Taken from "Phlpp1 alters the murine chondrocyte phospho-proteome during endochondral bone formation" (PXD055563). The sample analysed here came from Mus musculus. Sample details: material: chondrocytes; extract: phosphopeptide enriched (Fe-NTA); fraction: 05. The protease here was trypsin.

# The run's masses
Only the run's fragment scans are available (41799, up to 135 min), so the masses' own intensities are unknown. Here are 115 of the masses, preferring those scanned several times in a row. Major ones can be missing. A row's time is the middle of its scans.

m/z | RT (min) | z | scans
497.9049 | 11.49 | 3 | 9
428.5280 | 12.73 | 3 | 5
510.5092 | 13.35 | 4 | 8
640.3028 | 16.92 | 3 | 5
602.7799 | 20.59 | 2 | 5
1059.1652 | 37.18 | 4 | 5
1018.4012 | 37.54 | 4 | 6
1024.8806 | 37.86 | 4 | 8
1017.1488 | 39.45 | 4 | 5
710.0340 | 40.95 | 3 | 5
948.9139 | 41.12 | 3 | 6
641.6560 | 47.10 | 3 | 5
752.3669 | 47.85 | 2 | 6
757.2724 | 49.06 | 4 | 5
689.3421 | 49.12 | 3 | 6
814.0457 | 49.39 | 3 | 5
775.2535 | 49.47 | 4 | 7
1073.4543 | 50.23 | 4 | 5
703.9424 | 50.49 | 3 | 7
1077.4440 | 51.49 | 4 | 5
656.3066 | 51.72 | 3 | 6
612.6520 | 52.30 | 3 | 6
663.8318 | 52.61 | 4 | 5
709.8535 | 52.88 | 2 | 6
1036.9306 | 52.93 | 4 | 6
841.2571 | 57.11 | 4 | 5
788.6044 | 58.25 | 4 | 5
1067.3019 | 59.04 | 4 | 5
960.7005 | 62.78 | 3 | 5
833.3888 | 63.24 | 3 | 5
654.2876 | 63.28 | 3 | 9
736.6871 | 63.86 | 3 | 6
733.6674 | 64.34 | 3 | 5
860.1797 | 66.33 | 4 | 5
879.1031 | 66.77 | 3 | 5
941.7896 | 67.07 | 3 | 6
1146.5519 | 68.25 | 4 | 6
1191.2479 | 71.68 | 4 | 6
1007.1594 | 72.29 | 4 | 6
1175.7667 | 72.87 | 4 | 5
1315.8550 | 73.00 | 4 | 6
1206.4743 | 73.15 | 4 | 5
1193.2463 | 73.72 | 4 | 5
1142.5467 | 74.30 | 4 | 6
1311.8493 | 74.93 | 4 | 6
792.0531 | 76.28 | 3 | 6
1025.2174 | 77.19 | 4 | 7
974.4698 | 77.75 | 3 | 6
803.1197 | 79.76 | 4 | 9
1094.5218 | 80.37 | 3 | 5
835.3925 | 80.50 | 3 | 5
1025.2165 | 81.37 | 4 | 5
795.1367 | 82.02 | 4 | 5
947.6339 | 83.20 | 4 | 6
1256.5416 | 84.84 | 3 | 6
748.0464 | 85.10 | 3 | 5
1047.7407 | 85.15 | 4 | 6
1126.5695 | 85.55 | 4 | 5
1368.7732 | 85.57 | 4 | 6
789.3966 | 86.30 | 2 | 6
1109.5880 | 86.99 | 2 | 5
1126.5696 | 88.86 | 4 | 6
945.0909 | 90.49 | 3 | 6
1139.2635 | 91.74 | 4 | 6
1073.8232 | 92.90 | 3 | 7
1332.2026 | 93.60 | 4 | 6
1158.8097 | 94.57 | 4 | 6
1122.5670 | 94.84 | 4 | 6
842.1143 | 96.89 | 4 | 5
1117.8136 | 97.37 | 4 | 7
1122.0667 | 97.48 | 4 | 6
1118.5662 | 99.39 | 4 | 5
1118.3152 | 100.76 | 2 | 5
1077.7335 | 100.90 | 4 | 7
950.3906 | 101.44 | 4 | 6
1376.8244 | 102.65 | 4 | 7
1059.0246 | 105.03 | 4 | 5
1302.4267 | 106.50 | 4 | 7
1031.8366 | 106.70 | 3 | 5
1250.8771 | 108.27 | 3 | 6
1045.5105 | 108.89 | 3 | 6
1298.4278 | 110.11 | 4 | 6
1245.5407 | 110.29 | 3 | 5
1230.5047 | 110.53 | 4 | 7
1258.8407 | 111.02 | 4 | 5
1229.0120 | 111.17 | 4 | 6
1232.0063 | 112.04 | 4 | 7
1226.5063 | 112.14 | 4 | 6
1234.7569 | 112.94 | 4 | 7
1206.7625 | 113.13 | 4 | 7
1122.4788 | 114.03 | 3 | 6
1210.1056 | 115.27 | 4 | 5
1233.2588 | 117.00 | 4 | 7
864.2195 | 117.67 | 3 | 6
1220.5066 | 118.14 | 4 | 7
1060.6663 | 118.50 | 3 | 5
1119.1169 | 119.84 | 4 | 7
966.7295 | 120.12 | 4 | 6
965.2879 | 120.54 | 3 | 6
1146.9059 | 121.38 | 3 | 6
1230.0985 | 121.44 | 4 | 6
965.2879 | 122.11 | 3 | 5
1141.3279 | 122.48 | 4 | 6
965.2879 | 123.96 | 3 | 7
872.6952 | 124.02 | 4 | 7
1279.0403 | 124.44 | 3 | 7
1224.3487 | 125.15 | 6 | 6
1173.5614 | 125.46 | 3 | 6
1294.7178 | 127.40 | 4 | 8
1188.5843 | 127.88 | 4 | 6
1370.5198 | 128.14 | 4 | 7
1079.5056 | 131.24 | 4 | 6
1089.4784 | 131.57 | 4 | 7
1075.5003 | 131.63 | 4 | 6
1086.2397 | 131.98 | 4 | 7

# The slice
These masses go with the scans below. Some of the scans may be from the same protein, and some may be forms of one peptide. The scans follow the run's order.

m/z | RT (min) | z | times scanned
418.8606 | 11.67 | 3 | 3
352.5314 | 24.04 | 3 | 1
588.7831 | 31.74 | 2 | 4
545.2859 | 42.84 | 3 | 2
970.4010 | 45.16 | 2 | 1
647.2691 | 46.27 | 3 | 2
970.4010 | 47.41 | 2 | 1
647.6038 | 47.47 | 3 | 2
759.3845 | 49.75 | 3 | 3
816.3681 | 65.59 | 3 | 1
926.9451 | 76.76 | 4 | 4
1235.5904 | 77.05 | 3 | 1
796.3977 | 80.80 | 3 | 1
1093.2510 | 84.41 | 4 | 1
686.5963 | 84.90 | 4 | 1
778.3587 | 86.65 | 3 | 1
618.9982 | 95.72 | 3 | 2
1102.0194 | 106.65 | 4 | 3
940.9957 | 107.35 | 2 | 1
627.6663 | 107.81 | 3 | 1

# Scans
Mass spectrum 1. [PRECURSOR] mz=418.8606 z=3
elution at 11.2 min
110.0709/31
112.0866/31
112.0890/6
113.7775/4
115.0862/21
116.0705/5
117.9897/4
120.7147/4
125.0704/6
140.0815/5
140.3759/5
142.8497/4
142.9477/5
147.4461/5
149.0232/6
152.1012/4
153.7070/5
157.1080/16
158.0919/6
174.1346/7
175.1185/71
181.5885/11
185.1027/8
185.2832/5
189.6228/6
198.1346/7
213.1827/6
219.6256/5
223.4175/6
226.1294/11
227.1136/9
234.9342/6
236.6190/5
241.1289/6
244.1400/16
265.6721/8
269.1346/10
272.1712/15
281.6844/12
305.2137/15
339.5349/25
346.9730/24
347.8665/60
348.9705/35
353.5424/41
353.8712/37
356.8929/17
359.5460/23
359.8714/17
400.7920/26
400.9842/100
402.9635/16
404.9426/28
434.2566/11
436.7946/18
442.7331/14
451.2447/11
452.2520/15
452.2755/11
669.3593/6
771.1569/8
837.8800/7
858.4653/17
Fragment assignments: no ion series assigned
Call: unknown

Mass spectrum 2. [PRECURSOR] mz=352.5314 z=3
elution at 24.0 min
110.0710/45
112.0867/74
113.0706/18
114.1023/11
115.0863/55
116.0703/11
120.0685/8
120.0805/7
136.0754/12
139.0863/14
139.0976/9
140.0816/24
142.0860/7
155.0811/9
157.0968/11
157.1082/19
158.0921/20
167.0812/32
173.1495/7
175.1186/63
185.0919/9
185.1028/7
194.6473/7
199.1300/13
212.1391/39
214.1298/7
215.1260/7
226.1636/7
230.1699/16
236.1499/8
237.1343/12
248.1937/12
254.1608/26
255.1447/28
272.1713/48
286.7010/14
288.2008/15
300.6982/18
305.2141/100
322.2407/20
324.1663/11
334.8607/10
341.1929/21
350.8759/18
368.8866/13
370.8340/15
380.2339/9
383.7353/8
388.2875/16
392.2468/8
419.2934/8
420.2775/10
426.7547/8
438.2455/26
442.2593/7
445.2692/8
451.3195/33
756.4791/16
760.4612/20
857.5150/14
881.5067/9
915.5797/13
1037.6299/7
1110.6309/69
Fragment assignments: no ion series assigned
Call: no reliable match

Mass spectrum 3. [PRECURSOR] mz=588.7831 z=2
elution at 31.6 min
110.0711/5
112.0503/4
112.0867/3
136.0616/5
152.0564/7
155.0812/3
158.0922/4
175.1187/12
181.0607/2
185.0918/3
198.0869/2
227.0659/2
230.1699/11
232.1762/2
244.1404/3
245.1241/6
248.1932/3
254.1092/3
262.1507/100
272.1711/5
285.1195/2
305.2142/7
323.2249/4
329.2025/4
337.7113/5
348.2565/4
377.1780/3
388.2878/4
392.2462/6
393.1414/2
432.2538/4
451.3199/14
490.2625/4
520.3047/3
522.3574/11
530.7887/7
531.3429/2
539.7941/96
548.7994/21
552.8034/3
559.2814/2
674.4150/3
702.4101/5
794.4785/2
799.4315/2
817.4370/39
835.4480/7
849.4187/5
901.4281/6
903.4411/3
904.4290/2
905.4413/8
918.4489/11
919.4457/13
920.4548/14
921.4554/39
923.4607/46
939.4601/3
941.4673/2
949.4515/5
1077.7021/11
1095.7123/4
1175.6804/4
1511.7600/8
Fragment assignments:
y1	175.1187
y2	262.1507
y3	377.1780
y4	490.2625
b1	392.2462
b2	520.3047
y1-NH3	158.0922
y2-H2O	244.1404
y2-NH3	245.1241
y5-H3PO4	559.2814
b4-H3PO4	702.4101
b5-H3PO4	817.4370
prec-H3PO4^2+	539.7941
Imm-R-NH3	112.0867
cleaved tag	305.2142
Call: (tmtpro)-SQS(ph)LDSR
ID confidence: firm, 99%
Not ruled out: n/a
From: Cingulin (Cgn, P59242)

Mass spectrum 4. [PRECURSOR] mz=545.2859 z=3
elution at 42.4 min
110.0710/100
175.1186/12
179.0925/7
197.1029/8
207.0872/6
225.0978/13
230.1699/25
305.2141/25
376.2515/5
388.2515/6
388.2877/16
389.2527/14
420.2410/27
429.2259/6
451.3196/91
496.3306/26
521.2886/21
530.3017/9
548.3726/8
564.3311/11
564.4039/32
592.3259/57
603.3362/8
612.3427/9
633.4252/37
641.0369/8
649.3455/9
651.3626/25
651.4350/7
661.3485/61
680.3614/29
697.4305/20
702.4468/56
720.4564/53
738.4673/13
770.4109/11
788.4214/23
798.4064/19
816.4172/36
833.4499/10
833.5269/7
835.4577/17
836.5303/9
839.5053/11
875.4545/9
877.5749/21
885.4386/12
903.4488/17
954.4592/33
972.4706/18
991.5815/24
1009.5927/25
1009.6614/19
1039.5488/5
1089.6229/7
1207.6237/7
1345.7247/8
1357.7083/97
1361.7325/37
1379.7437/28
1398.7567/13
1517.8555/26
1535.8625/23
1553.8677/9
Fragment assignments:
y1	451.3196
y2	564.4039
b1	420.2410
b2	521.2886
b3	592.3259
b5	816.4172
b6	903.4488
y3-H3PO4	633.4252
y4-H3PO4	720.4564
b4-H2O	661.3485
b5-H2O	798.4064
b6-H2O	885.4386
b7-H3PO4	972.4706
a3	564.3311
a5	788.4214
a6	875.4545
SH-CO internal	197.1029
SH-H2O internal	207.0872
SH internal	225.0978
Imm-H	110.0710
cleaved tag	305.2141
Call: (tmtpro)-DTASHSS(ph)LK(tmtpro)
ID confidence: fair, 80%
Not ruled out: (tmtpro)-DTAS(ph)HSSLK(tmtpro) - speculative, 10%; (tmtpro)-DTASHS(ph)SLK(tmtpro) - speculative, 5%
Too few site-determining ions to place the modification firmly.
From: GIT ArfGAP 2 (Git2, E9PVA6)

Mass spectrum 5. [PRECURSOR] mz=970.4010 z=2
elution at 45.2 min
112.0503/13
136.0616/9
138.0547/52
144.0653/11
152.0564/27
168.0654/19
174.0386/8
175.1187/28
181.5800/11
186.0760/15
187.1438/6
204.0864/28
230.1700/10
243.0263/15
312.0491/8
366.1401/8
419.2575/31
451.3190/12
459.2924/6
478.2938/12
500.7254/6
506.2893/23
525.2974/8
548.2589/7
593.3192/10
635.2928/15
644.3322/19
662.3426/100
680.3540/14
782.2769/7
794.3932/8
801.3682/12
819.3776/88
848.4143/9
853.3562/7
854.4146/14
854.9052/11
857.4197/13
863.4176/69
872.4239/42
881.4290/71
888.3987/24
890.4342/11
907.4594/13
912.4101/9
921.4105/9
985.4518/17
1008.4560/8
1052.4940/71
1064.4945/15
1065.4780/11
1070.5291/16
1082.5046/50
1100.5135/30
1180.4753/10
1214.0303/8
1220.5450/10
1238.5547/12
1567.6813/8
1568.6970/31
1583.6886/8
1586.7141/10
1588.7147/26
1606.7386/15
Fragment assignments:
y1	175.1187
y4	548.2589
y5	635.2928
y7	819.3776
y10	1180.4753
b1	419.2575
b2	506.2893
b3	593.3192
y7-H2O	801.3682
y8-H3PO4	888.3987
y9-H3PO4	985.4518
y10-H3PO4	1082.5046
b4-H3PO4	662.3426
a2	478.2938
prec-H3PO4^2+	921.4105
Call: (tmtpro)-NSSS(ph)PPS(ph)PSSMNQR
ID confidence: good, 95%
Not ruled out: n/a
From: Interferon regulatory factor 2-binding protein 2 (Irf2bp2, E9Q1P8)

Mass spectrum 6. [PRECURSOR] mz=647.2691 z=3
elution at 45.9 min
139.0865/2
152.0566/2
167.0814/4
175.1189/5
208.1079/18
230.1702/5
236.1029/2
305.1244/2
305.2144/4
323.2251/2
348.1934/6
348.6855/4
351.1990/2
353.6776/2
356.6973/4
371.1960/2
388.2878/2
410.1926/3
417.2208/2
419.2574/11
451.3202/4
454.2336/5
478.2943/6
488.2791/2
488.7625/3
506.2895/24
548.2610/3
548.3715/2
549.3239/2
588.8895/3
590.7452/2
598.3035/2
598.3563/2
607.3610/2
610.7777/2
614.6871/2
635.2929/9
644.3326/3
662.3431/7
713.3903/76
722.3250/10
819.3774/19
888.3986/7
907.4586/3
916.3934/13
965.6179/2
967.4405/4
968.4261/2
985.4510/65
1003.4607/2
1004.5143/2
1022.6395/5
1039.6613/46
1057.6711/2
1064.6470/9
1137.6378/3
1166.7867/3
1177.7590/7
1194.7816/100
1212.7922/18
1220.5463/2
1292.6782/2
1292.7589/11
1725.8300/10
The same neutral mass as scan 5, at another charge. Recurring here: that scan's b1, b2, y1, y4, y5 and y7.
Fragment assignments:
y1	175.1189
y3	417.2208
y4	548.2610
y5	635.2929
y6	722.3250
y7	819.3774
y7^2+	410.1926
y10^2+	590.7452
b1	419.2574
b2	506.2895
y8-H3PO4	888.3986
y9-H3PO4	985.4510
b2-H2O	488.2791
b4-H3PO4	662.3431
a2	478.2943
cleaved tag	305.2144
Call: (tmtpro)-NSSS(ph)PPS(ph)PSSMNQR
ID confidence: fair, 80%
Not ruled out: (tmtpro)-NSS(ph)SPPS(ph)PSSMNQR - speculative, 20%
Too few site-determining ions to place the modification firmly.
From: Interferon regulatory factor 2-binding protein 2 (Irf2bp2, E9Q1P8)

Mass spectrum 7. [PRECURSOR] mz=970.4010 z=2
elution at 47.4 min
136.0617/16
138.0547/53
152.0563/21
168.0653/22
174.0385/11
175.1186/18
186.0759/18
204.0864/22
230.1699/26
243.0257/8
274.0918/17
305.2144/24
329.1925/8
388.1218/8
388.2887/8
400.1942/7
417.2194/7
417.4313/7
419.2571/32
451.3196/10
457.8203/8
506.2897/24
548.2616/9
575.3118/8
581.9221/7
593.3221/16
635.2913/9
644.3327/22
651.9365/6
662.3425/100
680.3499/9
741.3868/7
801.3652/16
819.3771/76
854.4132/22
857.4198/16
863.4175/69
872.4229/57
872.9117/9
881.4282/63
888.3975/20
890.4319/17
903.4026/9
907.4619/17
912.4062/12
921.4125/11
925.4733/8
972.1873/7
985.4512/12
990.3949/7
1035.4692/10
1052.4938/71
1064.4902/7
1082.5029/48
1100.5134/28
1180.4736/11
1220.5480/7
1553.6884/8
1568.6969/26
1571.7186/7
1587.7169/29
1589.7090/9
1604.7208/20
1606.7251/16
The same precursor as scan 5, but 2 min later. Recurring here: that scan's b1, b2, b3, y1, y4, y5, y7 and y10.
Fragment assignments:
y1	175.1186
y3	417.2194
y4	548.2616
y5	635.2913
y7	819.3771
y10	1180.4736
b1	419.2571
b2	506.2897
b3	593.3221
y3-NH3	400.1942
y7-H2O	801.3652
y8-H3PO4	888.3975
y9-H3PO4	985.4512
y10-H3PO4	1082.5029
b3-H2O	575.3118
b4-H3PO4	662.3425
prec-H3PO4^2+	921.4125
cleaved tag	305.2144
Call: (tmtpro)-NSSS(ph)PPS(ph)PSSMNQR
ID confidence: good, 95%
Not ruled out: n/a
From: Interferon regulatory factor 2-binding protein 2 (Irf2bp2, E9Q1P8)

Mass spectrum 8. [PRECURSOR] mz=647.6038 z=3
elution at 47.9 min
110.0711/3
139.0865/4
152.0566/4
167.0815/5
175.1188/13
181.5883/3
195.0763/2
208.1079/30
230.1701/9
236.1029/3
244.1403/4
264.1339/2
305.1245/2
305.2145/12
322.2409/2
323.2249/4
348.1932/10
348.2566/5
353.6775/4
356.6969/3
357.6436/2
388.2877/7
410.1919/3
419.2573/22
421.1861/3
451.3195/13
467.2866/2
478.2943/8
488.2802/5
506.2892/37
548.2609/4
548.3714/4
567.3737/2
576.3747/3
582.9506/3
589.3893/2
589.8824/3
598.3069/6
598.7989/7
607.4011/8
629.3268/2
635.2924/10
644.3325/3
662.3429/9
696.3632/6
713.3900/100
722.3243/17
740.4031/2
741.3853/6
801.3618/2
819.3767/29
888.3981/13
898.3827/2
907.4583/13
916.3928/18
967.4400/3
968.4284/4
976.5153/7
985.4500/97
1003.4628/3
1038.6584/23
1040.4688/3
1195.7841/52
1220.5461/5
Fragment assignments:
y1	175.1188
y4	548.2609
y5	635.2924
y6	722.3243
y7	819.3767
y7^2+	410.1919
b1	419.2573
b2	506.2892
y7-H2O	801.3618
y8-H3PO4	888.3981
y9-H3PO4	985.4500
b2-H2O	488.2802
b4-H3PO4	662.3429
a2	478.2943
cleaved tag	305.2145
Call: (tmtpro)-NSSS(ph)PPS(ph)PSSMNQR at M+1
ID confidence: fair, 80%
Not ruled out: (tmtpro)-NSS(ph)SPPS(ph)PSSMNQR at M+1 - speculative, 10%
Too few site-determining ions to place the modification firmly.
From: Interferon regulatory factor 2-binding protein 2 (Irf2bp2, E9Q1P8)

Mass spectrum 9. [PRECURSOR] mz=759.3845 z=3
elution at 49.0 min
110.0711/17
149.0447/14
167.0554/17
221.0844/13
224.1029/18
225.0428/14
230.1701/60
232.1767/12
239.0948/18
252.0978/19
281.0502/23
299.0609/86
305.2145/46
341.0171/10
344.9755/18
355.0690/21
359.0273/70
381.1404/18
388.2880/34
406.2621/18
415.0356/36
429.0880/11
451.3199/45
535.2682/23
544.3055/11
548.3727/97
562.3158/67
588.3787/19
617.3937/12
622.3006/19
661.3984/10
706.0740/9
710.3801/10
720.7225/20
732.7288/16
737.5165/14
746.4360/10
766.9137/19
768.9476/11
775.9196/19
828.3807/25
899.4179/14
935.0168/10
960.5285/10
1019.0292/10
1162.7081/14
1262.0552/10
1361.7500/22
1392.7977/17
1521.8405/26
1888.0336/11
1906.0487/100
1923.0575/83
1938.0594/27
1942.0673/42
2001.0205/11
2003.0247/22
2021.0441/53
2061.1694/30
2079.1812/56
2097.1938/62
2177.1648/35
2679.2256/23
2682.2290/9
Fragment assignments:
y1	451.3199
y2	548.3727
b1	406.2621
y3-H3PO4	617.3937
y4-H3PO4	746.4360
b3-H3PO4	562.3158
cleaved tag	305.2145
Call: (tmtpro)-TSS(ph)PNK(tmtpro)EES(ph)PK(tmtpro)
ID confidence: fair, 70%
Not ruled out: (tmtpro)-TS(ph)SPNK(tmtpro)EES(ph)PK(tmtpro) - speculative, 20%
Too few site-determining ions to place the modification firmly.
From: Poly(A) polymerase alpha (Papola, Q61183)

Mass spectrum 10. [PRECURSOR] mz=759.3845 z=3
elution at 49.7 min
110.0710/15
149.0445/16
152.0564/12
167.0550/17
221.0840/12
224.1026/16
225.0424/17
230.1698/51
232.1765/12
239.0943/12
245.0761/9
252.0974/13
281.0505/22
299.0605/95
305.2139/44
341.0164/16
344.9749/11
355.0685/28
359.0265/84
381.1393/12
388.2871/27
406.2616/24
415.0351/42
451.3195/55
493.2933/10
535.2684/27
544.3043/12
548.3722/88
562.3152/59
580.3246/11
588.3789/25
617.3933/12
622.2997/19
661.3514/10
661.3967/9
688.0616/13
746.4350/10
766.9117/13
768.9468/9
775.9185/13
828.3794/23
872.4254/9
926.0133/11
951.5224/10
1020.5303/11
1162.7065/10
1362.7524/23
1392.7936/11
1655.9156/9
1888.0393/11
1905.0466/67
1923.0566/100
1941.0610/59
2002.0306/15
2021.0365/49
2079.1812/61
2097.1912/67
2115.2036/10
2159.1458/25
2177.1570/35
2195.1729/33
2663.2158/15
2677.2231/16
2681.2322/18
Fragment assignments:
y1	451.3195
y2	548.3722
b1	406.2616
b2	493.2933
y3-H3PO4	617.3933
y4-H3PO4	746.4350
b3-H3PO4	562.3152
cleaved tag	305.2139
Call: (tmtpro)-TSS(ph)PNK(tmtpro)EES(ph)PK(tmtpro)
ID confidence: firm, 98%
Not ruled out: n/a
From: Poly(A) polymerase alpha (Papola, Q61183)

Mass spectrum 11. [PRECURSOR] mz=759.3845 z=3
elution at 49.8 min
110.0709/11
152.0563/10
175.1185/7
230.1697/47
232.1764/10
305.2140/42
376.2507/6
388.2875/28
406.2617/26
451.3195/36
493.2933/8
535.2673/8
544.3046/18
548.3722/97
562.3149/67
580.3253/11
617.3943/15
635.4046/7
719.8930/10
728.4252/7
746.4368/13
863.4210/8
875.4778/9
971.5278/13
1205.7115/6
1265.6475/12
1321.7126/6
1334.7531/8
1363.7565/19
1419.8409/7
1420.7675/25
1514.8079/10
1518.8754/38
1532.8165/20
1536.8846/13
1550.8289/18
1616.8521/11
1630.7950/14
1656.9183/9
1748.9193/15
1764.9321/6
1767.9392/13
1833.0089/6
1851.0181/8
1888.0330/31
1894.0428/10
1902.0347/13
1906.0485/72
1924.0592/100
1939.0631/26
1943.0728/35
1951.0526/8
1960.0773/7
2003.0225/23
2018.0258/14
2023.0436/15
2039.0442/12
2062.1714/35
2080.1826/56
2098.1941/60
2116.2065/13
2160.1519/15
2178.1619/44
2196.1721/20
The same precursor as scan 10 and at about the same time. The peaks in common include scan 10's b1, b2, y1 and y2.
Fragment assignments:
y1	451.3195
y2	548.3722
y8	1616.8521
b1	406.2617
b2	493.2933
y3-H3PO4	617.3943
y4-H3PO4	746.4368
y5-H3PO4	875.4778
y8-H3PO4	1518.8754
b3-H3PO4	562.3149
b6-H3PO4	1205.7115
b7-H3PO4	1334.7531
b9-H3PO4	1630.7950
cleaved tag	305.2140
Call: (tmtpro)-TSS(ph)PNK(tmtpro)EES(ph)PK(tmtpro)
ID confidence: firm, 99%
Not ruled out: n/a
From: Poly(A) polymerase alpha (Papola, Q61183)

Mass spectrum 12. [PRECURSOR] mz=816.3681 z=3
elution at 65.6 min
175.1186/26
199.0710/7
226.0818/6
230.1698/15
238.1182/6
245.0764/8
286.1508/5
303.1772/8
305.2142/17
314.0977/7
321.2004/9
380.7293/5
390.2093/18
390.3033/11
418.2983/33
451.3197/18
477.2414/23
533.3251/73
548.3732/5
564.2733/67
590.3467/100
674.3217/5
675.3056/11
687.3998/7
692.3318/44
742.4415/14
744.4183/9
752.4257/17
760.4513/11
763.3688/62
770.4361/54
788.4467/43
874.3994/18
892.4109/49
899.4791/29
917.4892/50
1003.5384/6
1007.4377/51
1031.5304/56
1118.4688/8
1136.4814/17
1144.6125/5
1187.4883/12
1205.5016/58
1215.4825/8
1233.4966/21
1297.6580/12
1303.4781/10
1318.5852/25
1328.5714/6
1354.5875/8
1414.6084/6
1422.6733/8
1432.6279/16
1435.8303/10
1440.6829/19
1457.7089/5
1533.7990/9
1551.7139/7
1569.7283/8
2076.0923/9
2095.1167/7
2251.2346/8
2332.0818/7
Fragment assignments:
y1	175.1186
y2	303.1772
y3	390.2093
y4	477.2414
y5	564.2733
y6	692.3318
y7	763.3688
y8	892.4109
y9	1007.4377
y10	1136.4814
y11	1303.4781
b1	418.2983
b2	533.3251
b3	590.3467
b4	687.3998
b5	788.4467
b6	917.4892
b7	1031.5304
b8	1144.6125
y2-NH3	286.1508
y6-H2O	674.3217
y6-NH3	675.3056
y8-H2O	874.3994
y10-H2O	1118.4688
y11-H3PO4	1205.5016
y12-H3PO4	1318.5852
y13-H3PO4	1432.6279
b5-H2O	770.4361
b6-H2O	899.4791
b11-H3PO4	1457.7089
a1	390.3033
a5	760.4513
a7	1003.5384
ED internal	245.0764
cleaved tag	305.2142
Call: (tmtpro)-LDGPTENIS(ph)EDEAQSSSQR
ID confidence: firm, 99%
Not ruled out: n/a
From: La ribonucleoprotein 1B (Larp1b, F6U5V1)

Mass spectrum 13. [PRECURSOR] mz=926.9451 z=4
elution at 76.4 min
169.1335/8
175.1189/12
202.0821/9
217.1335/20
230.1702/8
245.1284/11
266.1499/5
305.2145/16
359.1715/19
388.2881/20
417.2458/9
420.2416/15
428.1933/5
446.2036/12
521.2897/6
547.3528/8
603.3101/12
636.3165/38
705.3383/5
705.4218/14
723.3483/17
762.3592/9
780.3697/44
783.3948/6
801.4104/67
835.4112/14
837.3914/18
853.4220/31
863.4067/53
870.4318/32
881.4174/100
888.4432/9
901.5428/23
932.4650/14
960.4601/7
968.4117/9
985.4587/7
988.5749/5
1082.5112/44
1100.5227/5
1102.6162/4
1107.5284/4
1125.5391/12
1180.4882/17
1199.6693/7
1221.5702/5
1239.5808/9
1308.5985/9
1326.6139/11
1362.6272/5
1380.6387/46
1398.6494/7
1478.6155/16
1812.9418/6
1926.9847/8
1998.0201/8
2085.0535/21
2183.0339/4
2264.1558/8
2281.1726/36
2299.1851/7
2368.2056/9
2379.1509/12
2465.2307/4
Fragment assignments:
y1	175.1189
y3	417.2458
y5	603.3101
y7	801.4104
y8	968.4117
y10	1180.4882
y13	1478.6155
y17	2183.0339
y19	2379.1509
b1	420.2416
b2	521.2897
b3	636.3165
b4	723.3483
b5	780.3697
b6	881.4174
b8	1125.5391
b9	1239.5808
b10	1326.6139
y7-H2O	783.3948
y8-H3PO4	870.4318
y9-H3PO4	985.4587
y10-H3PO4	1082.5112
y13-H3PO4	1380.6387
y14-H3PO4	1812.9418
y15-H3PO4	1926.9847
y16-H3PO4	1998.0201
y17-H3PO4	2085.0535
y19-H3PO4	2281.1726
y20-H3PO4	2368.2056
b4-H2O	705.3383
b5-H2O	762.3592
b6-H2O	863.4067
b7-H2O	960.4601
b8-H2O	1107.5284
b9-H2O	1221.5702
b10-H2O	1308.5985
a6	853.4220
NS internal	202.0821
PF-CO internal	217.1335
PF internal	245.1284
PFN internal	359.1715
PFNS internal	446.2036
NK(tmtpro) internal	547.3528
SANK(tmtpro) internal	705.4218
PVSANK(tmtpro) internal	901.5428
cleaved tag	305.2145
Call: (tmtpro)-DTDSGTPFNSPVSANK(tmtpro)PSNPDS(ph)PTGEIER
ID confidence: firm, 99%
Not ruled out: n/a
From: Poly(A) polymerase gamma (Papolg, Q6PCL9)

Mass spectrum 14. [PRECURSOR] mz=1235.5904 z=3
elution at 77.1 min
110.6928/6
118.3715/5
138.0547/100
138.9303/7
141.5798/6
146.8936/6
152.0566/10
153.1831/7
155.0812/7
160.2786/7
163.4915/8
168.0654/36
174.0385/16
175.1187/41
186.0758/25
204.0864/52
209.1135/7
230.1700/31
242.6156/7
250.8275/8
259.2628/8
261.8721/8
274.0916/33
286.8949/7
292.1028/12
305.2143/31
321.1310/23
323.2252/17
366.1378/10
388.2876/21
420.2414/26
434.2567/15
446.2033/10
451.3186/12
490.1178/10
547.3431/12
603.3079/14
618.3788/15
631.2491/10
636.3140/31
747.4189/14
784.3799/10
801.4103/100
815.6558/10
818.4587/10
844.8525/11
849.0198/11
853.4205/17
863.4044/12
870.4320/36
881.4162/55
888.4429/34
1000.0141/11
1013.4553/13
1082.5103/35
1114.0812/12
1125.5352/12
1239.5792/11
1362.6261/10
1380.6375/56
The same neutral mass as scan 13, at another charge. Recurring here: that scan's b1, b3, b6, b8, b9, y1, y5 and y7.
Fragment assignments:
y1	175.1187
y5	603.3079
y7	801.4103
b1	420.2414
b3	636.3140
b6	881.4162
b8	1125.5352
b9	1239.5792
b16^2+	1114.0812
y7-NH3	784.3799
y8-H3PO4	870.4320
y10-H3PO4	1082.5103
y13-H3PO4	1380.6375
b6-H2O	863.4044
a6	853.4205
PFNS internal	446.2033
cleaved tag	305.2143
Call: (tmtpro)-DTDSGTPFNSPVSANK(tmtpro)PSNPDS(ph)PTGEIER
ID confidence: good, 85%
Not ruled out: something else - speculative, 15%
From: Poly(A) polymerase gamma (Papolg, Q6PCL9)

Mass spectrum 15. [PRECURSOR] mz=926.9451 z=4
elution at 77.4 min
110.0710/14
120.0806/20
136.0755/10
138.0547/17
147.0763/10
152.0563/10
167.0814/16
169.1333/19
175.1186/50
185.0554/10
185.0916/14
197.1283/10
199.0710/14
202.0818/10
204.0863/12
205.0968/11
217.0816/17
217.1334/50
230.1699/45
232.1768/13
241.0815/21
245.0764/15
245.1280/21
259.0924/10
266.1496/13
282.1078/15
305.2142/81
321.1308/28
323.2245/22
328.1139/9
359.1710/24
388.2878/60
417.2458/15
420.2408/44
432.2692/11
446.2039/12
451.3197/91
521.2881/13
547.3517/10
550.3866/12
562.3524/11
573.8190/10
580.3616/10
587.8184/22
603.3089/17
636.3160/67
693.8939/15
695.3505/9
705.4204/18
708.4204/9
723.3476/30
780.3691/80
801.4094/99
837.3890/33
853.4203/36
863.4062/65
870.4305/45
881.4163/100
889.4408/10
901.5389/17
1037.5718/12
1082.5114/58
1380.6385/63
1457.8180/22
Same precursor as scan 13. Recurring here: that scan's b3, b4, b5, b6, y1, y3, y5 and y7.
Fragment assignments:
y1	175.1186
y3	417.2458
y5	603.3089
y7	801.4094
b1	420.2408
b2	521.2881
b3	636.3160
b4	723.3476
b5	780.3691
b6	881.4163
y8-H3PO4	870.4305
y10-H3PO4	1082.5114
y13-H3PO4	1380.6385
b6-H2O	863.4062
a4	695.3505
a6	853.4203
SP-H2O internal	167.0814
PV-CO internal	169.1333
SP internal	185.0916
PV internal	197.1283
TD-H2O internal	199.0710
NS internal	202.0818
TD internal	217.0816
PF-CO internal	217.1334
PF internal	245.1280
PFN internal	359.1710
PFNS internal	446.2039
NK(tmtpro) internal	547.3517
SANK(tmtpro) internal	705.4204
PVSANK(tmtpro) internal	901.5389
Imm-F	120.0806
cleaved tag	305.2142
Call: (tmtpro)-DTDSGTPFNSPVSANK(tmtpro)PSNPDS(ph)PTGEIER
ID confidence: good, 90%
Not ruled out: n/a
From: Poly(A) polymerase gamma (Papolg, Q6PCL9)

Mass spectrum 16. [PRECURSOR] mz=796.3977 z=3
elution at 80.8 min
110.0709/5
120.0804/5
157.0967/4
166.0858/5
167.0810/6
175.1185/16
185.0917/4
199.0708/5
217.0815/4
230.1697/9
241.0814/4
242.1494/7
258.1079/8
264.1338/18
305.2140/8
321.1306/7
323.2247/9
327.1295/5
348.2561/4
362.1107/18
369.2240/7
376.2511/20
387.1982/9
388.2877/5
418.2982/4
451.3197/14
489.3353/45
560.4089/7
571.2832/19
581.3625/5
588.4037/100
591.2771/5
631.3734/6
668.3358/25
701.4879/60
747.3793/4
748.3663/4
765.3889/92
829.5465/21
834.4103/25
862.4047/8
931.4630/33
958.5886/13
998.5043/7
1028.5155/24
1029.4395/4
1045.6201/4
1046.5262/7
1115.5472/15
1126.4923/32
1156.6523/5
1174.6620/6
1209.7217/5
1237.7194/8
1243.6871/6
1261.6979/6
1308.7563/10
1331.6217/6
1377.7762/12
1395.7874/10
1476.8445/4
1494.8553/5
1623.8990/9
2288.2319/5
Fragment assignments:
y1	175.1185
y3	387.1982
y5	571.2832
y6	668.3358
y7	765.3889
y9	1029.4395
y10	1126.4923
b1	376.2511
b2	489.3353
b3	588.4037
b4	701.4879
b5	829.5465
b6	958.5886
b7	1045.6201
b8	1174.6620
b9	1261.6979
y7-H2O	747.3793
y7-NH3	748.3663
y8-H3PO4	834.4103
y9-H3PO4	931.4630
y10-H3PO4	1028.5155
y11-H3PO4	1115.5472
y13-H3PO4	1331.6217
b8-H2O	1156.6523
b9-H2O	1243.6871
a1	348.2561
a3	560.4089
SP-CO internal	157.0967
SP-H2O internal	167.0810
SP internal	185.0917
ES-H2O internal	199.0708
ES internal	217.0815
IQ internal	242.1494
QE internal	258.1079
PPS(ph) internal	362.1107
PPPSPD internal	591.2771
cleaved tag	305.2140
Call: (tmtpro)-ALVIQESESPPS(ph)PPPSPDR
ID confidence: firm, 99%
Not ruled out: n/a
From: Euchromatic histone lysine N-methyltransferase 2 (Ehmt2, A2CG77)

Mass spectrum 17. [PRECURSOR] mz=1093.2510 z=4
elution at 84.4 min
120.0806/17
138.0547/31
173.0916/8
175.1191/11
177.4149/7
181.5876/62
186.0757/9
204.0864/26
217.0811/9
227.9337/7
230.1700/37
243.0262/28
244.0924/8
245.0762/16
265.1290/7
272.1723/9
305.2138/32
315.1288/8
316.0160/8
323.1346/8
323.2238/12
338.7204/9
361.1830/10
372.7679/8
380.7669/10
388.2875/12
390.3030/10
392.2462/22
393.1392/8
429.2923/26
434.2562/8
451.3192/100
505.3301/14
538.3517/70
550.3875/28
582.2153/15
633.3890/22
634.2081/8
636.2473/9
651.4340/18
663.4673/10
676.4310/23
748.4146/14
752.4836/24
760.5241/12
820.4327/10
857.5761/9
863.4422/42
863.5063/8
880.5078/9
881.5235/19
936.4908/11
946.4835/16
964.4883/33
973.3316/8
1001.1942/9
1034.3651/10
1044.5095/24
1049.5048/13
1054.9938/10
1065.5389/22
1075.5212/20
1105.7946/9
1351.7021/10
Fragment assignments:
y1	451.3192
y2	538.3517
y3	651.4340
y4	752.4836
y5	881.5235
b1	392.2462
b2	505.3301
b3	633.3890
b4	748.4146
b5	863.4422
b6	964.4883
b6-H2O	946.4835
b7-H2O	1075.5212
a6	936.4908
AEN internal	315.1288
cleaved tag	305.2138
Call: (tmtpro)-SLQDDTEPENGS(ph)DISSAENEQTEADQATAAETLSK(tmtpro)
ID confidence: speculative, 20%
Not ruled out: (tmtpro)-SLQDDTEPENGSDISSAENEQTEADQAT(ph)AAETLSK(tmtpro) - speculative, 20%; (tmtpro)-SLQDDTEPENGSDIS(ph)SAENEQTEADQATAAETLSK(tmtpro) - speculative, 20%; (tmtpro)-SLQDDTEPENGSDISS(ph)AENEQTEADQATAAETLSK(tmtpro) - speculative, 15%; something else - speculative, 25%
Too few site-determining ions to place the modification firmly.
From: Brefeldin A-inhibited guanine nucleotide-exchange protein 1 (Arfgef1, G3X9K3), if the peptide is right

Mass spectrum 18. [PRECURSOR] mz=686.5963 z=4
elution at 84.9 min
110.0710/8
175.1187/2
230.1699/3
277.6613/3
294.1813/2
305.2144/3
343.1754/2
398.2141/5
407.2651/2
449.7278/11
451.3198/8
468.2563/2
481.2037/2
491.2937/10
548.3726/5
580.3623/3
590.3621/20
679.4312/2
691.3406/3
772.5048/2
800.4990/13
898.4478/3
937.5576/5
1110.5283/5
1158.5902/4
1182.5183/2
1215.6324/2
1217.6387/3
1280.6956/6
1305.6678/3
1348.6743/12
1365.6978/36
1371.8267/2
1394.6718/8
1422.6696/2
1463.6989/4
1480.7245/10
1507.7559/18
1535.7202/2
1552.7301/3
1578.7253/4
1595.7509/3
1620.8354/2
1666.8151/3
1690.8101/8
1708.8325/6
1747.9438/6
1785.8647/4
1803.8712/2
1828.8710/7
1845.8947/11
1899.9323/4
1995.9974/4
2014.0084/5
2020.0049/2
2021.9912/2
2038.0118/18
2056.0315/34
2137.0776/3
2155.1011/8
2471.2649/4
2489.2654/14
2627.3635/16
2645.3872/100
Fragment assignments:
y1	175.1187
b1	491.2937
b2	590.3621
b4	800.4990
b5	937.5576
b8	1280.6956
b12	1747.9438
y4-H3PO4	398.2141
y5-H3PO4^2+	277.6613
y8-H3PO4	898.4478
y8-H3PO4^2+	449.7278
y10-H3PO4	1110.5283
y12-H3PO4	1365.6978
y13-H3PO4	1480.7245
y14-H3PO4	1595.7509
y15-H3PO4	1708.8325
y16-H3PO4	1845.8947
y18-H3PO4	2056.0315
y19-H3PO4	2155.1011
b19-H3PO4	2471.2649
a4	772.5048
DVRP internal	468.2563
HLDD internal	481.2037
PLHLDD internal	691.3406
Imm-H	110.0710
cleaved tag	305.2144
Call: (tmtpro)-WVPLHLDDVRPDSQERPGS(ph)R
ID confidence: good, 95%
Not ruled out: (tmtpro)-WVPLHLDDVRPDS(ph)QERPGSR - speculative, 5%
Too few site-determining ions to place the modification firmly.
From: La ribonucleoprotein 1B (Larp1b, F6U5V1)

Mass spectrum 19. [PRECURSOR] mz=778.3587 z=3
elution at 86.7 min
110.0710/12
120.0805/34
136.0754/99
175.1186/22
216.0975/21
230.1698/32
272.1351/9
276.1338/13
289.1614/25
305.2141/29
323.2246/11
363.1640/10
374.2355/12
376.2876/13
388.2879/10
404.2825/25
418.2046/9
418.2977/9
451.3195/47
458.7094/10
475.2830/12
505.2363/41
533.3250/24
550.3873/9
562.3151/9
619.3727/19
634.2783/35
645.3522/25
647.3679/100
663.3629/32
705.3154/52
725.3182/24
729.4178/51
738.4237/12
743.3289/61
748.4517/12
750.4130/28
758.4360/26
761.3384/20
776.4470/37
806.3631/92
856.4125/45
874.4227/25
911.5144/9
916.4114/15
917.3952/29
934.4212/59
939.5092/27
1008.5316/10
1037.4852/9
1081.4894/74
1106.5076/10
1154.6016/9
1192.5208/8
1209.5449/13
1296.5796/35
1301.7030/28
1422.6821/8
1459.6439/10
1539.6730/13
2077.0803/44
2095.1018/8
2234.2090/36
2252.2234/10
Fragment assignments:
y1	175.1186
y2	289.1614
y3	418.2046
y4	505.2363
y5	634.2783
y6	705.3154
y7	806.3631
y8	934.4212
y9	1081.4894
y10	1209.5449
y11	1296.5796
y12	1459.6439
b4	761.3384
b5	874.4227
b6	1037.4852
y2-NH3	272.1351
y8-H2O	916.4114
y8-NH3	917.3952
y8-H2O^2+	458.7094
y10-NH3	1192.5208
b2-H3PO4	475.2830
b3-H3PO4	562.3151
b4-H3PO4	663.3629
b4-H2O	743.3289
b5-H3PO4	776.4470
b5-H2O	856.4125
b6-H3PO4	939.5092
b7-H2O	1106.5076
b8-H3PO4	1154.6016
SQ internal	216.0975
QF internal	276.1338
SQF internal	363.1640
Imm-F	120.0805
Imm-Y	136.0754
cleaved tag	305.2141
Call: (tmtpro)-S(ph)TSTLYSQFQTAESENR
ID confidence: tentative, 60%
Not ruled out: (tmtpro)-ST(ph)STLYSQFQTAESENR - speculative, 30%; (tmtpro)-STS(ph)TLYSQFQTAESENR - speculative, 5%
Too few site-determining ions to place the modification firmly.
From: Myotubularin-related protein 5 (Sbf1, Q6ZPE2)

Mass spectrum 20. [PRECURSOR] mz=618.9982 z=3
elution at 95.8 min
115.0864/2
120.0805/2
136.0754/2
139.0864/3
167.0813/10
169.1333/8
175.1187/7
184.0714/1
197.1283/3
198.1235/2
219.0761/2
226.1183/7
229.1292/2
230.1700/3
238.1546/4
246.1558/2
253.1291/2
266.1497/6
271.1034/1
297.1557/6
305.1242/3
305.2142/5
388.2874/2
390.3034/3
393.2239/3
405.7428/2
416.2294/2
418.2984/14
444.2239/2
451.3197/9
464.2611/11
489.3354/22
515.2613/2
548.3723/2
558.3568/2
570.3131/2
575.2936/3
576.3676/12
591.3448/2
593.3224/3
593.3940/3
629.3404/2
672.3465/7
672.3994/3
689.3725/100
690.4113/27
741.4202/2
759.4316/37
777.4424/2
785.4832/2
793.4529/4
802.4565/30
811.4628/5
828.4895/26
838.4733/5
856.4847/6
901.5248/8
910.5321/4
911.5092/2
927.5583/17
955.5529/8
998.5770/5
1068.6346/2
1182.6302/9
Fragment assignments:
y1	175.1187
y2	246.1558
y3	393.2239
y4	464.2611
y6	689.3725
y7	802.4565
y8	901.5248
y9	998.5770
b1	418.2984
b2	489.3354
b3	576.3676
b4	690.4113
y2-NH3	229.1292
y5-NH3	575.2936
y6-NH3	672.3465
b3-H2O	558.3568
b4-H2O	672.3994
b5-H3PO4	759.4316
b6-H3PO4	856.4847
b7-H3PO4	955.5529
b8-H3PO4	1068.6346
a1	390.3034
a3	548.3723
PV-CO internal	169.1333
PV internal	197.1283
PQ-CO internal	198.1235
PQ internal	226.1183
PQA internal	297.1557
PQAF internal	444.2239
PQAFA internal	515.2613
Imm-F	120.0805
cleaved tag	305.2142
Call: (tmtpro)-LASNS(ph)PVLPQAFAR
ID confidence: firm, 99%
Not ruled out: n/a
From: 26S proteasome non-ATPase regulatory subunit 9 (Psmd9, Q9CR00)

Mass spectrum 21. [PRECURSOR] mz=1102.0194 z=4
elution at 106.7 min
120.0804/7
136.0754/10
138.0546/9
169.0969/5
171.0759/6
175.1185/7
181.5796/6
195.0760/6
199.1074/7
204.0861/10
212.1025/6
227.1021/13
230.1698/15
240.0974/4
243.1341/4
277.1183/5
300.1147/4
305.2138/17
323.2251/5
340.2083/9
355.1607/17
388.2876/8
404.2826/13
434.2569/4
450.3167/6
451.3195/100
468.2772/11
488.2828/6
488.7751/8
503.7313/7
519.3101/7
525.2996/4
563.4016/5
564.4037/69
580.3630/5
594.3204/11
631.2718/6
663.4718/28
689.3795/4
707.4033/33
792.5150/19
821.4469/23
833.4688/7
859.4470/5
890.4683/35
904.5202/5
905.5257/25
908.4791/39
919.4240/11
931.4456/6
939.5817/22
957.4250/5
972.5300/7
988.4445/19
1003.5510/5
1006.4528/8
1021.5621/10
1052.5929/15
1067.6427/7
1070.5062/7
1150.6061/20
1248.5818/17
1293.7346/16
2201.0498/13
Fragment assignments:
y1	451.3195
y2	564.4037
y3	663.4718
y4	792.5150
y5	939.5817
y6	1067.6427
y8	1293.7346
b1	468.2772
b2	525.2996
b5	919.4240
b6	1006.4528
b8	1248.5818
b3-H3PO4	594.3204
b4-H3PO4	707.4033
b5-H3PO4	821.4469
b6-H3PO4	908.4791
b6-H2O	988.4445
b7-H3PO4	1021.5621
b8-H3PO4	1150.6061
PE-CO internal	199.1074
NP internal	212.1025
PE internal	227.1021
LE internal	243.1341
FE internal	277.1183
PEQ internal	355.1607
PEQFE internal	631.2718
Imm-F	120.0804
Imm-Y	136.0754
cleaved tag	305.2138
Call: (tmtpro)-YGS(ph)LNSLESTSSSGIGSYSTQM(ox)SGTDNPEQFEVLK(tmtpro)
ID confidence: good, 90%
Not ruled out: n/a
From: Brefeldin A-inhibited guanine nucleotide-exchange protein 1 (Arfgef1, G3X9K3)

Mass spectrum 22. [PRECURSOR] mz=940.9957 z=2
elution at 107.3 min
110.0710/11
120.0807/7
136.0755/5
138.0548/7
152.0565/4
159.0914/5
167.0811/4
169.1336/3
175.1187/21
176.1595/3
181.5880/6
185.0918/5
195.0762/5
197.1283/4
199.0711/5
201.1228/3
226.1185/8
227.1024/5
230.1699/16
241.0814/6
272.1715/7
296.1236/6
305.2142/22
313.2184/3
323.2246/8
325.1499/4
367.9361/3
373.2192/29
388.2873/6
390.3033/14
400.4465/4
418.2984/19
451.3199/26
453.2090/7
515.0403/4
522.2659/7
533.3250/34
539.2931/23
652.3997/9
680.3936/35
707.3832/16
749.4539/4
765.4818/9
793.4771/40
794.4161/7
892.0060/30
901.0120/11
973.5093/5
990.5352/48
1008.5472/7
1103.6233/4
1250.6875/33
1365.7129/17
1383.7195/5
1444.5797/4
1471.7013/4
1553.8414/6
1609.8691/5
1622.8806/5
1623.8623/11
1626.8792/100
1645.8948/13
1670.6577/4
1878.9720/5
Fragment assignments:
y1	175.1187
y3	373.2192
b1	418.2984
b2	533.3250
b3	680.3936
b4	793.4771
y5-H3PO4	539.2931
y7-H3PO4	707.3832
y8-H3PO4	794.4161
y10-H3PO4	990.5352
y11-H3PO4	1103.6233
y12-H3PO4	1250.6875
y13-H3PO4	1365.7129
a1	390.3033
a3	652.3997
a4	765.4818
prec-H3PO4^2+	892.0060
SP-H2O internal	167.0811
PV-CO internal	169.1336
SP internal	185.0918
PV internal	197.1283
Imm-F	120.0807
cleaved tag	305.2142
Call: (tmtpro)-IDFIPVSPAPS(ph)PTR
ID confidence: firm, 98%
Not ruled out: n/a
From: P2R1A-PPP2R2A-interacting phosphatase regulator 1 (Pabir1, Q9DB52)

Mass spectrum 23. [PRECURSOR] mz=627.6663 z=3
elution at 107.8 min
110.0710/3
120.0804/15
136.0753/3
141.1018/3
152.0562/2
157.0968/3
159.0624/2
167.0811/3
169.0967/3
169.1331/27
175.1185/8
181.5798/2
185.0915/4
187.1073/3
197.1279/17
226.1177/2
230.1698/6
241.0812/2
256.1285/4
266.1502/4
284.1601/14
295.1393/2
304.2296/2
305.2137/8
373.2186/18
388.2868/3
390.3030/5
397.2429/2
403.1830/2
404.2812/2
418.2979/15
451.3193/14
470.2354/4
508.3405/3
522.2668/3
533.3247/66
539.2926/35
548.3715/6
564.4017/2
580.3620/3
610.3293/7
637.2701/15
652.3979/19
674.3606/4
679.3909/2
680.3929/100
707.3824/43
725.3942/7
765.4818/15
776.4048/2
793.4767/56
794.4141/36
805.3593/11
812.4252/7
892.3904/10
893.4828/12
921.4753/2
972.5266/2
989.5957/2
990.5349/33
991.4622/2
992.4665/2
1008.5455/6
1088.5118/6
The same neutral mass as scan 22, in a different charge state and at about the same time. The peaks in common include scan 22's b1, b2, b3, b4, y1 and y3.
Fragment assignments:
y1	175.1185
y3	373.2186
y5	637.2701
y7	805.3593
y7^2+	403.1830
y8	892.3904
y9	991.4622
y10	1088.5118
b1	418.2979
b2	533.3247
b3	680.3929
b4	793.4767
b6	989.5957
y5-H3PO4	539.2926
y6-H3PO4	610.3293
y7-H3PO4	707.3824
y8-H3PO4	794.4141
y9-H3PO4	893.4828
y10-H3PO4	990.5349
a1	390.3030
a3	652.3979
a4	765.4818
PA-CO internal	141.1018
SP-CO internal	157.0968
SP-H2O internal	167.0811
PA internal	169.0967
PV-CO internal	169.1331
SP internal	185.0915
VS internal	187.1073
PV internal	197.1279
SPA internal	256.1285
PAP internal	266.1502
PVS internal	284.1601
IPVS internal	397.2429
Imm-F	120.0804
cleaved tag	305.2137
Call: (tmtpro)-IDFIPVSPAPS(ph)PTR
ID confidence: firm, 98%
Not ruled out: n/a
From: P2R1A-PPP2R2A-interacting phosphatase regulator 1 (Pabir1, Q9DB52)

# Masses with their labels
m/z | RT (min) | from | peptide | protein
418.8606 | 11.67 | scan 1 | unknown | -
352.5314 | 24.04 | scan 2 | unknown | -
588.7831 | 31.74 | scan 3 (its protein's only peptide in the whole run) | (tmtpro)-SQS(ph)LDSR | Cgn (rests on one peptide)
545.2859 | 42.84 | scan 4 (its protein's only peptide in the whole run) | (tmtpro)-DTASHSS(ph)LK(tmtpro) (site uncertain) | Git2 (rests on one peptide)
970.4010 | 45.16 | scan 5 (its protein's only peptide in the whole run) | (tmtpro)-NSSS(ph)PPS(ph)PSSMNQR | Irf2bp2 (rests on one peptide)
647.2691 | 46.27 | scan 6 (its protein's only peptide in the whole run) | (tmtpro)-NSSS(ph)PPS(ph)PSSMNQR (site uncertain) | Irf2bp2 (rests on one peptide)
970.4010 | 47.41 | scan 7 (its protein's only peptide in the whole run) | (tmtpro)-NSSS(ph)PPS(ph)PSSMNQR | Irf2bp2 (rests on one peptide)
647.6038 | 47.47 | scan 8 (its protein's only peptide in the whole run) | (tmtpro)-NSSS(ph)PPS(ph)PSSMNQR at M+1 (site uncertain) | Irf2bp2 (rests on one peptide)
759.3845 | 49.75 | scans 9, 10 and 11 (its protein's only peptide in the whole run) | (tmtpro)-TSS(ph)PNK(tmtpro)EES(ph)PK(tmtpro) | Papola (rests on one peptide)
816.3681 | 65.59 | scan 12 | (tmtpro)-LDGPTENIS(ph)EDEAQSSSQR | Larp1b
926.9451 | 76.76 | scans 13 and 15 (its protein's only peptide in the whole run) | (tmtpro)-DTDSGTPFNSPVSANK(tmtpro)PSNPDS(ph)PTGEIER | Papolg (rests on one peptide)
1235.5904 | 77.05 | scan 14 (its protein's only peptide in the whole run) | (tmtpro)-DTDSGTPFNSPVSANK(tmtpro)PSNPDS(ph)PTGEIER | Papolg (rests on one peptide)
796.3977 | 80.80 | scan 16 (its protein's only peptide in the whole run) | (tmtpro)-ALVIQESESPPS(ph)PPPSPDR | Ehmt2 (rests on one peptide)
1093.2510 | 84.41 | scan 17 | (tmtpro)-SLQDDTEPENGS(ph)DISSAENEQTEADQATAAETLSK(tmtpro) (only a guess) | Arfgef1, if the peptide is right
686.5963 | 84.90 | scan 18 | (tmtpro)-WVPLHLDDVRPDSQERPGS(ph)R (site uncertain) | Larp1b
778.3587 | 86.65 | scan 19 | (tmtpro)-S(ph)TSTLYSQFQTAESENR (site uncertain) | Sbf1
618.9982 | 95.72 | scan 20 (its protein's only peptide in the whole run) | (tmtpro)-LASNS(ph)PVLPQAFAR | Psmd9 (rests on one peptide)
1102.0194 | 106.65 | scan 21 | (tmtpro)-YGS(ph)LNSLESTSSSGIGSYSTQM(ox)SGTDNPEQFEVLK(tmtpro) | Arfgef1
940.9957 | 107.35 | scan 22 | (tmtpro)-IDFIPVSPAPS(ph)PTR | Pabir1
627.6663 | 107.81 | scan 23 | (tmtpro)-IDFIPVSPAPS(ph)PTR | Pabir1

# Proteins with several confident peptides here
- Scans 12 and 18: 2 peptides of La ribonucleoprotein 1B (Larp1b, F6U5V1). These scans cover residues 258-276 and 284-303 of its 541 residues.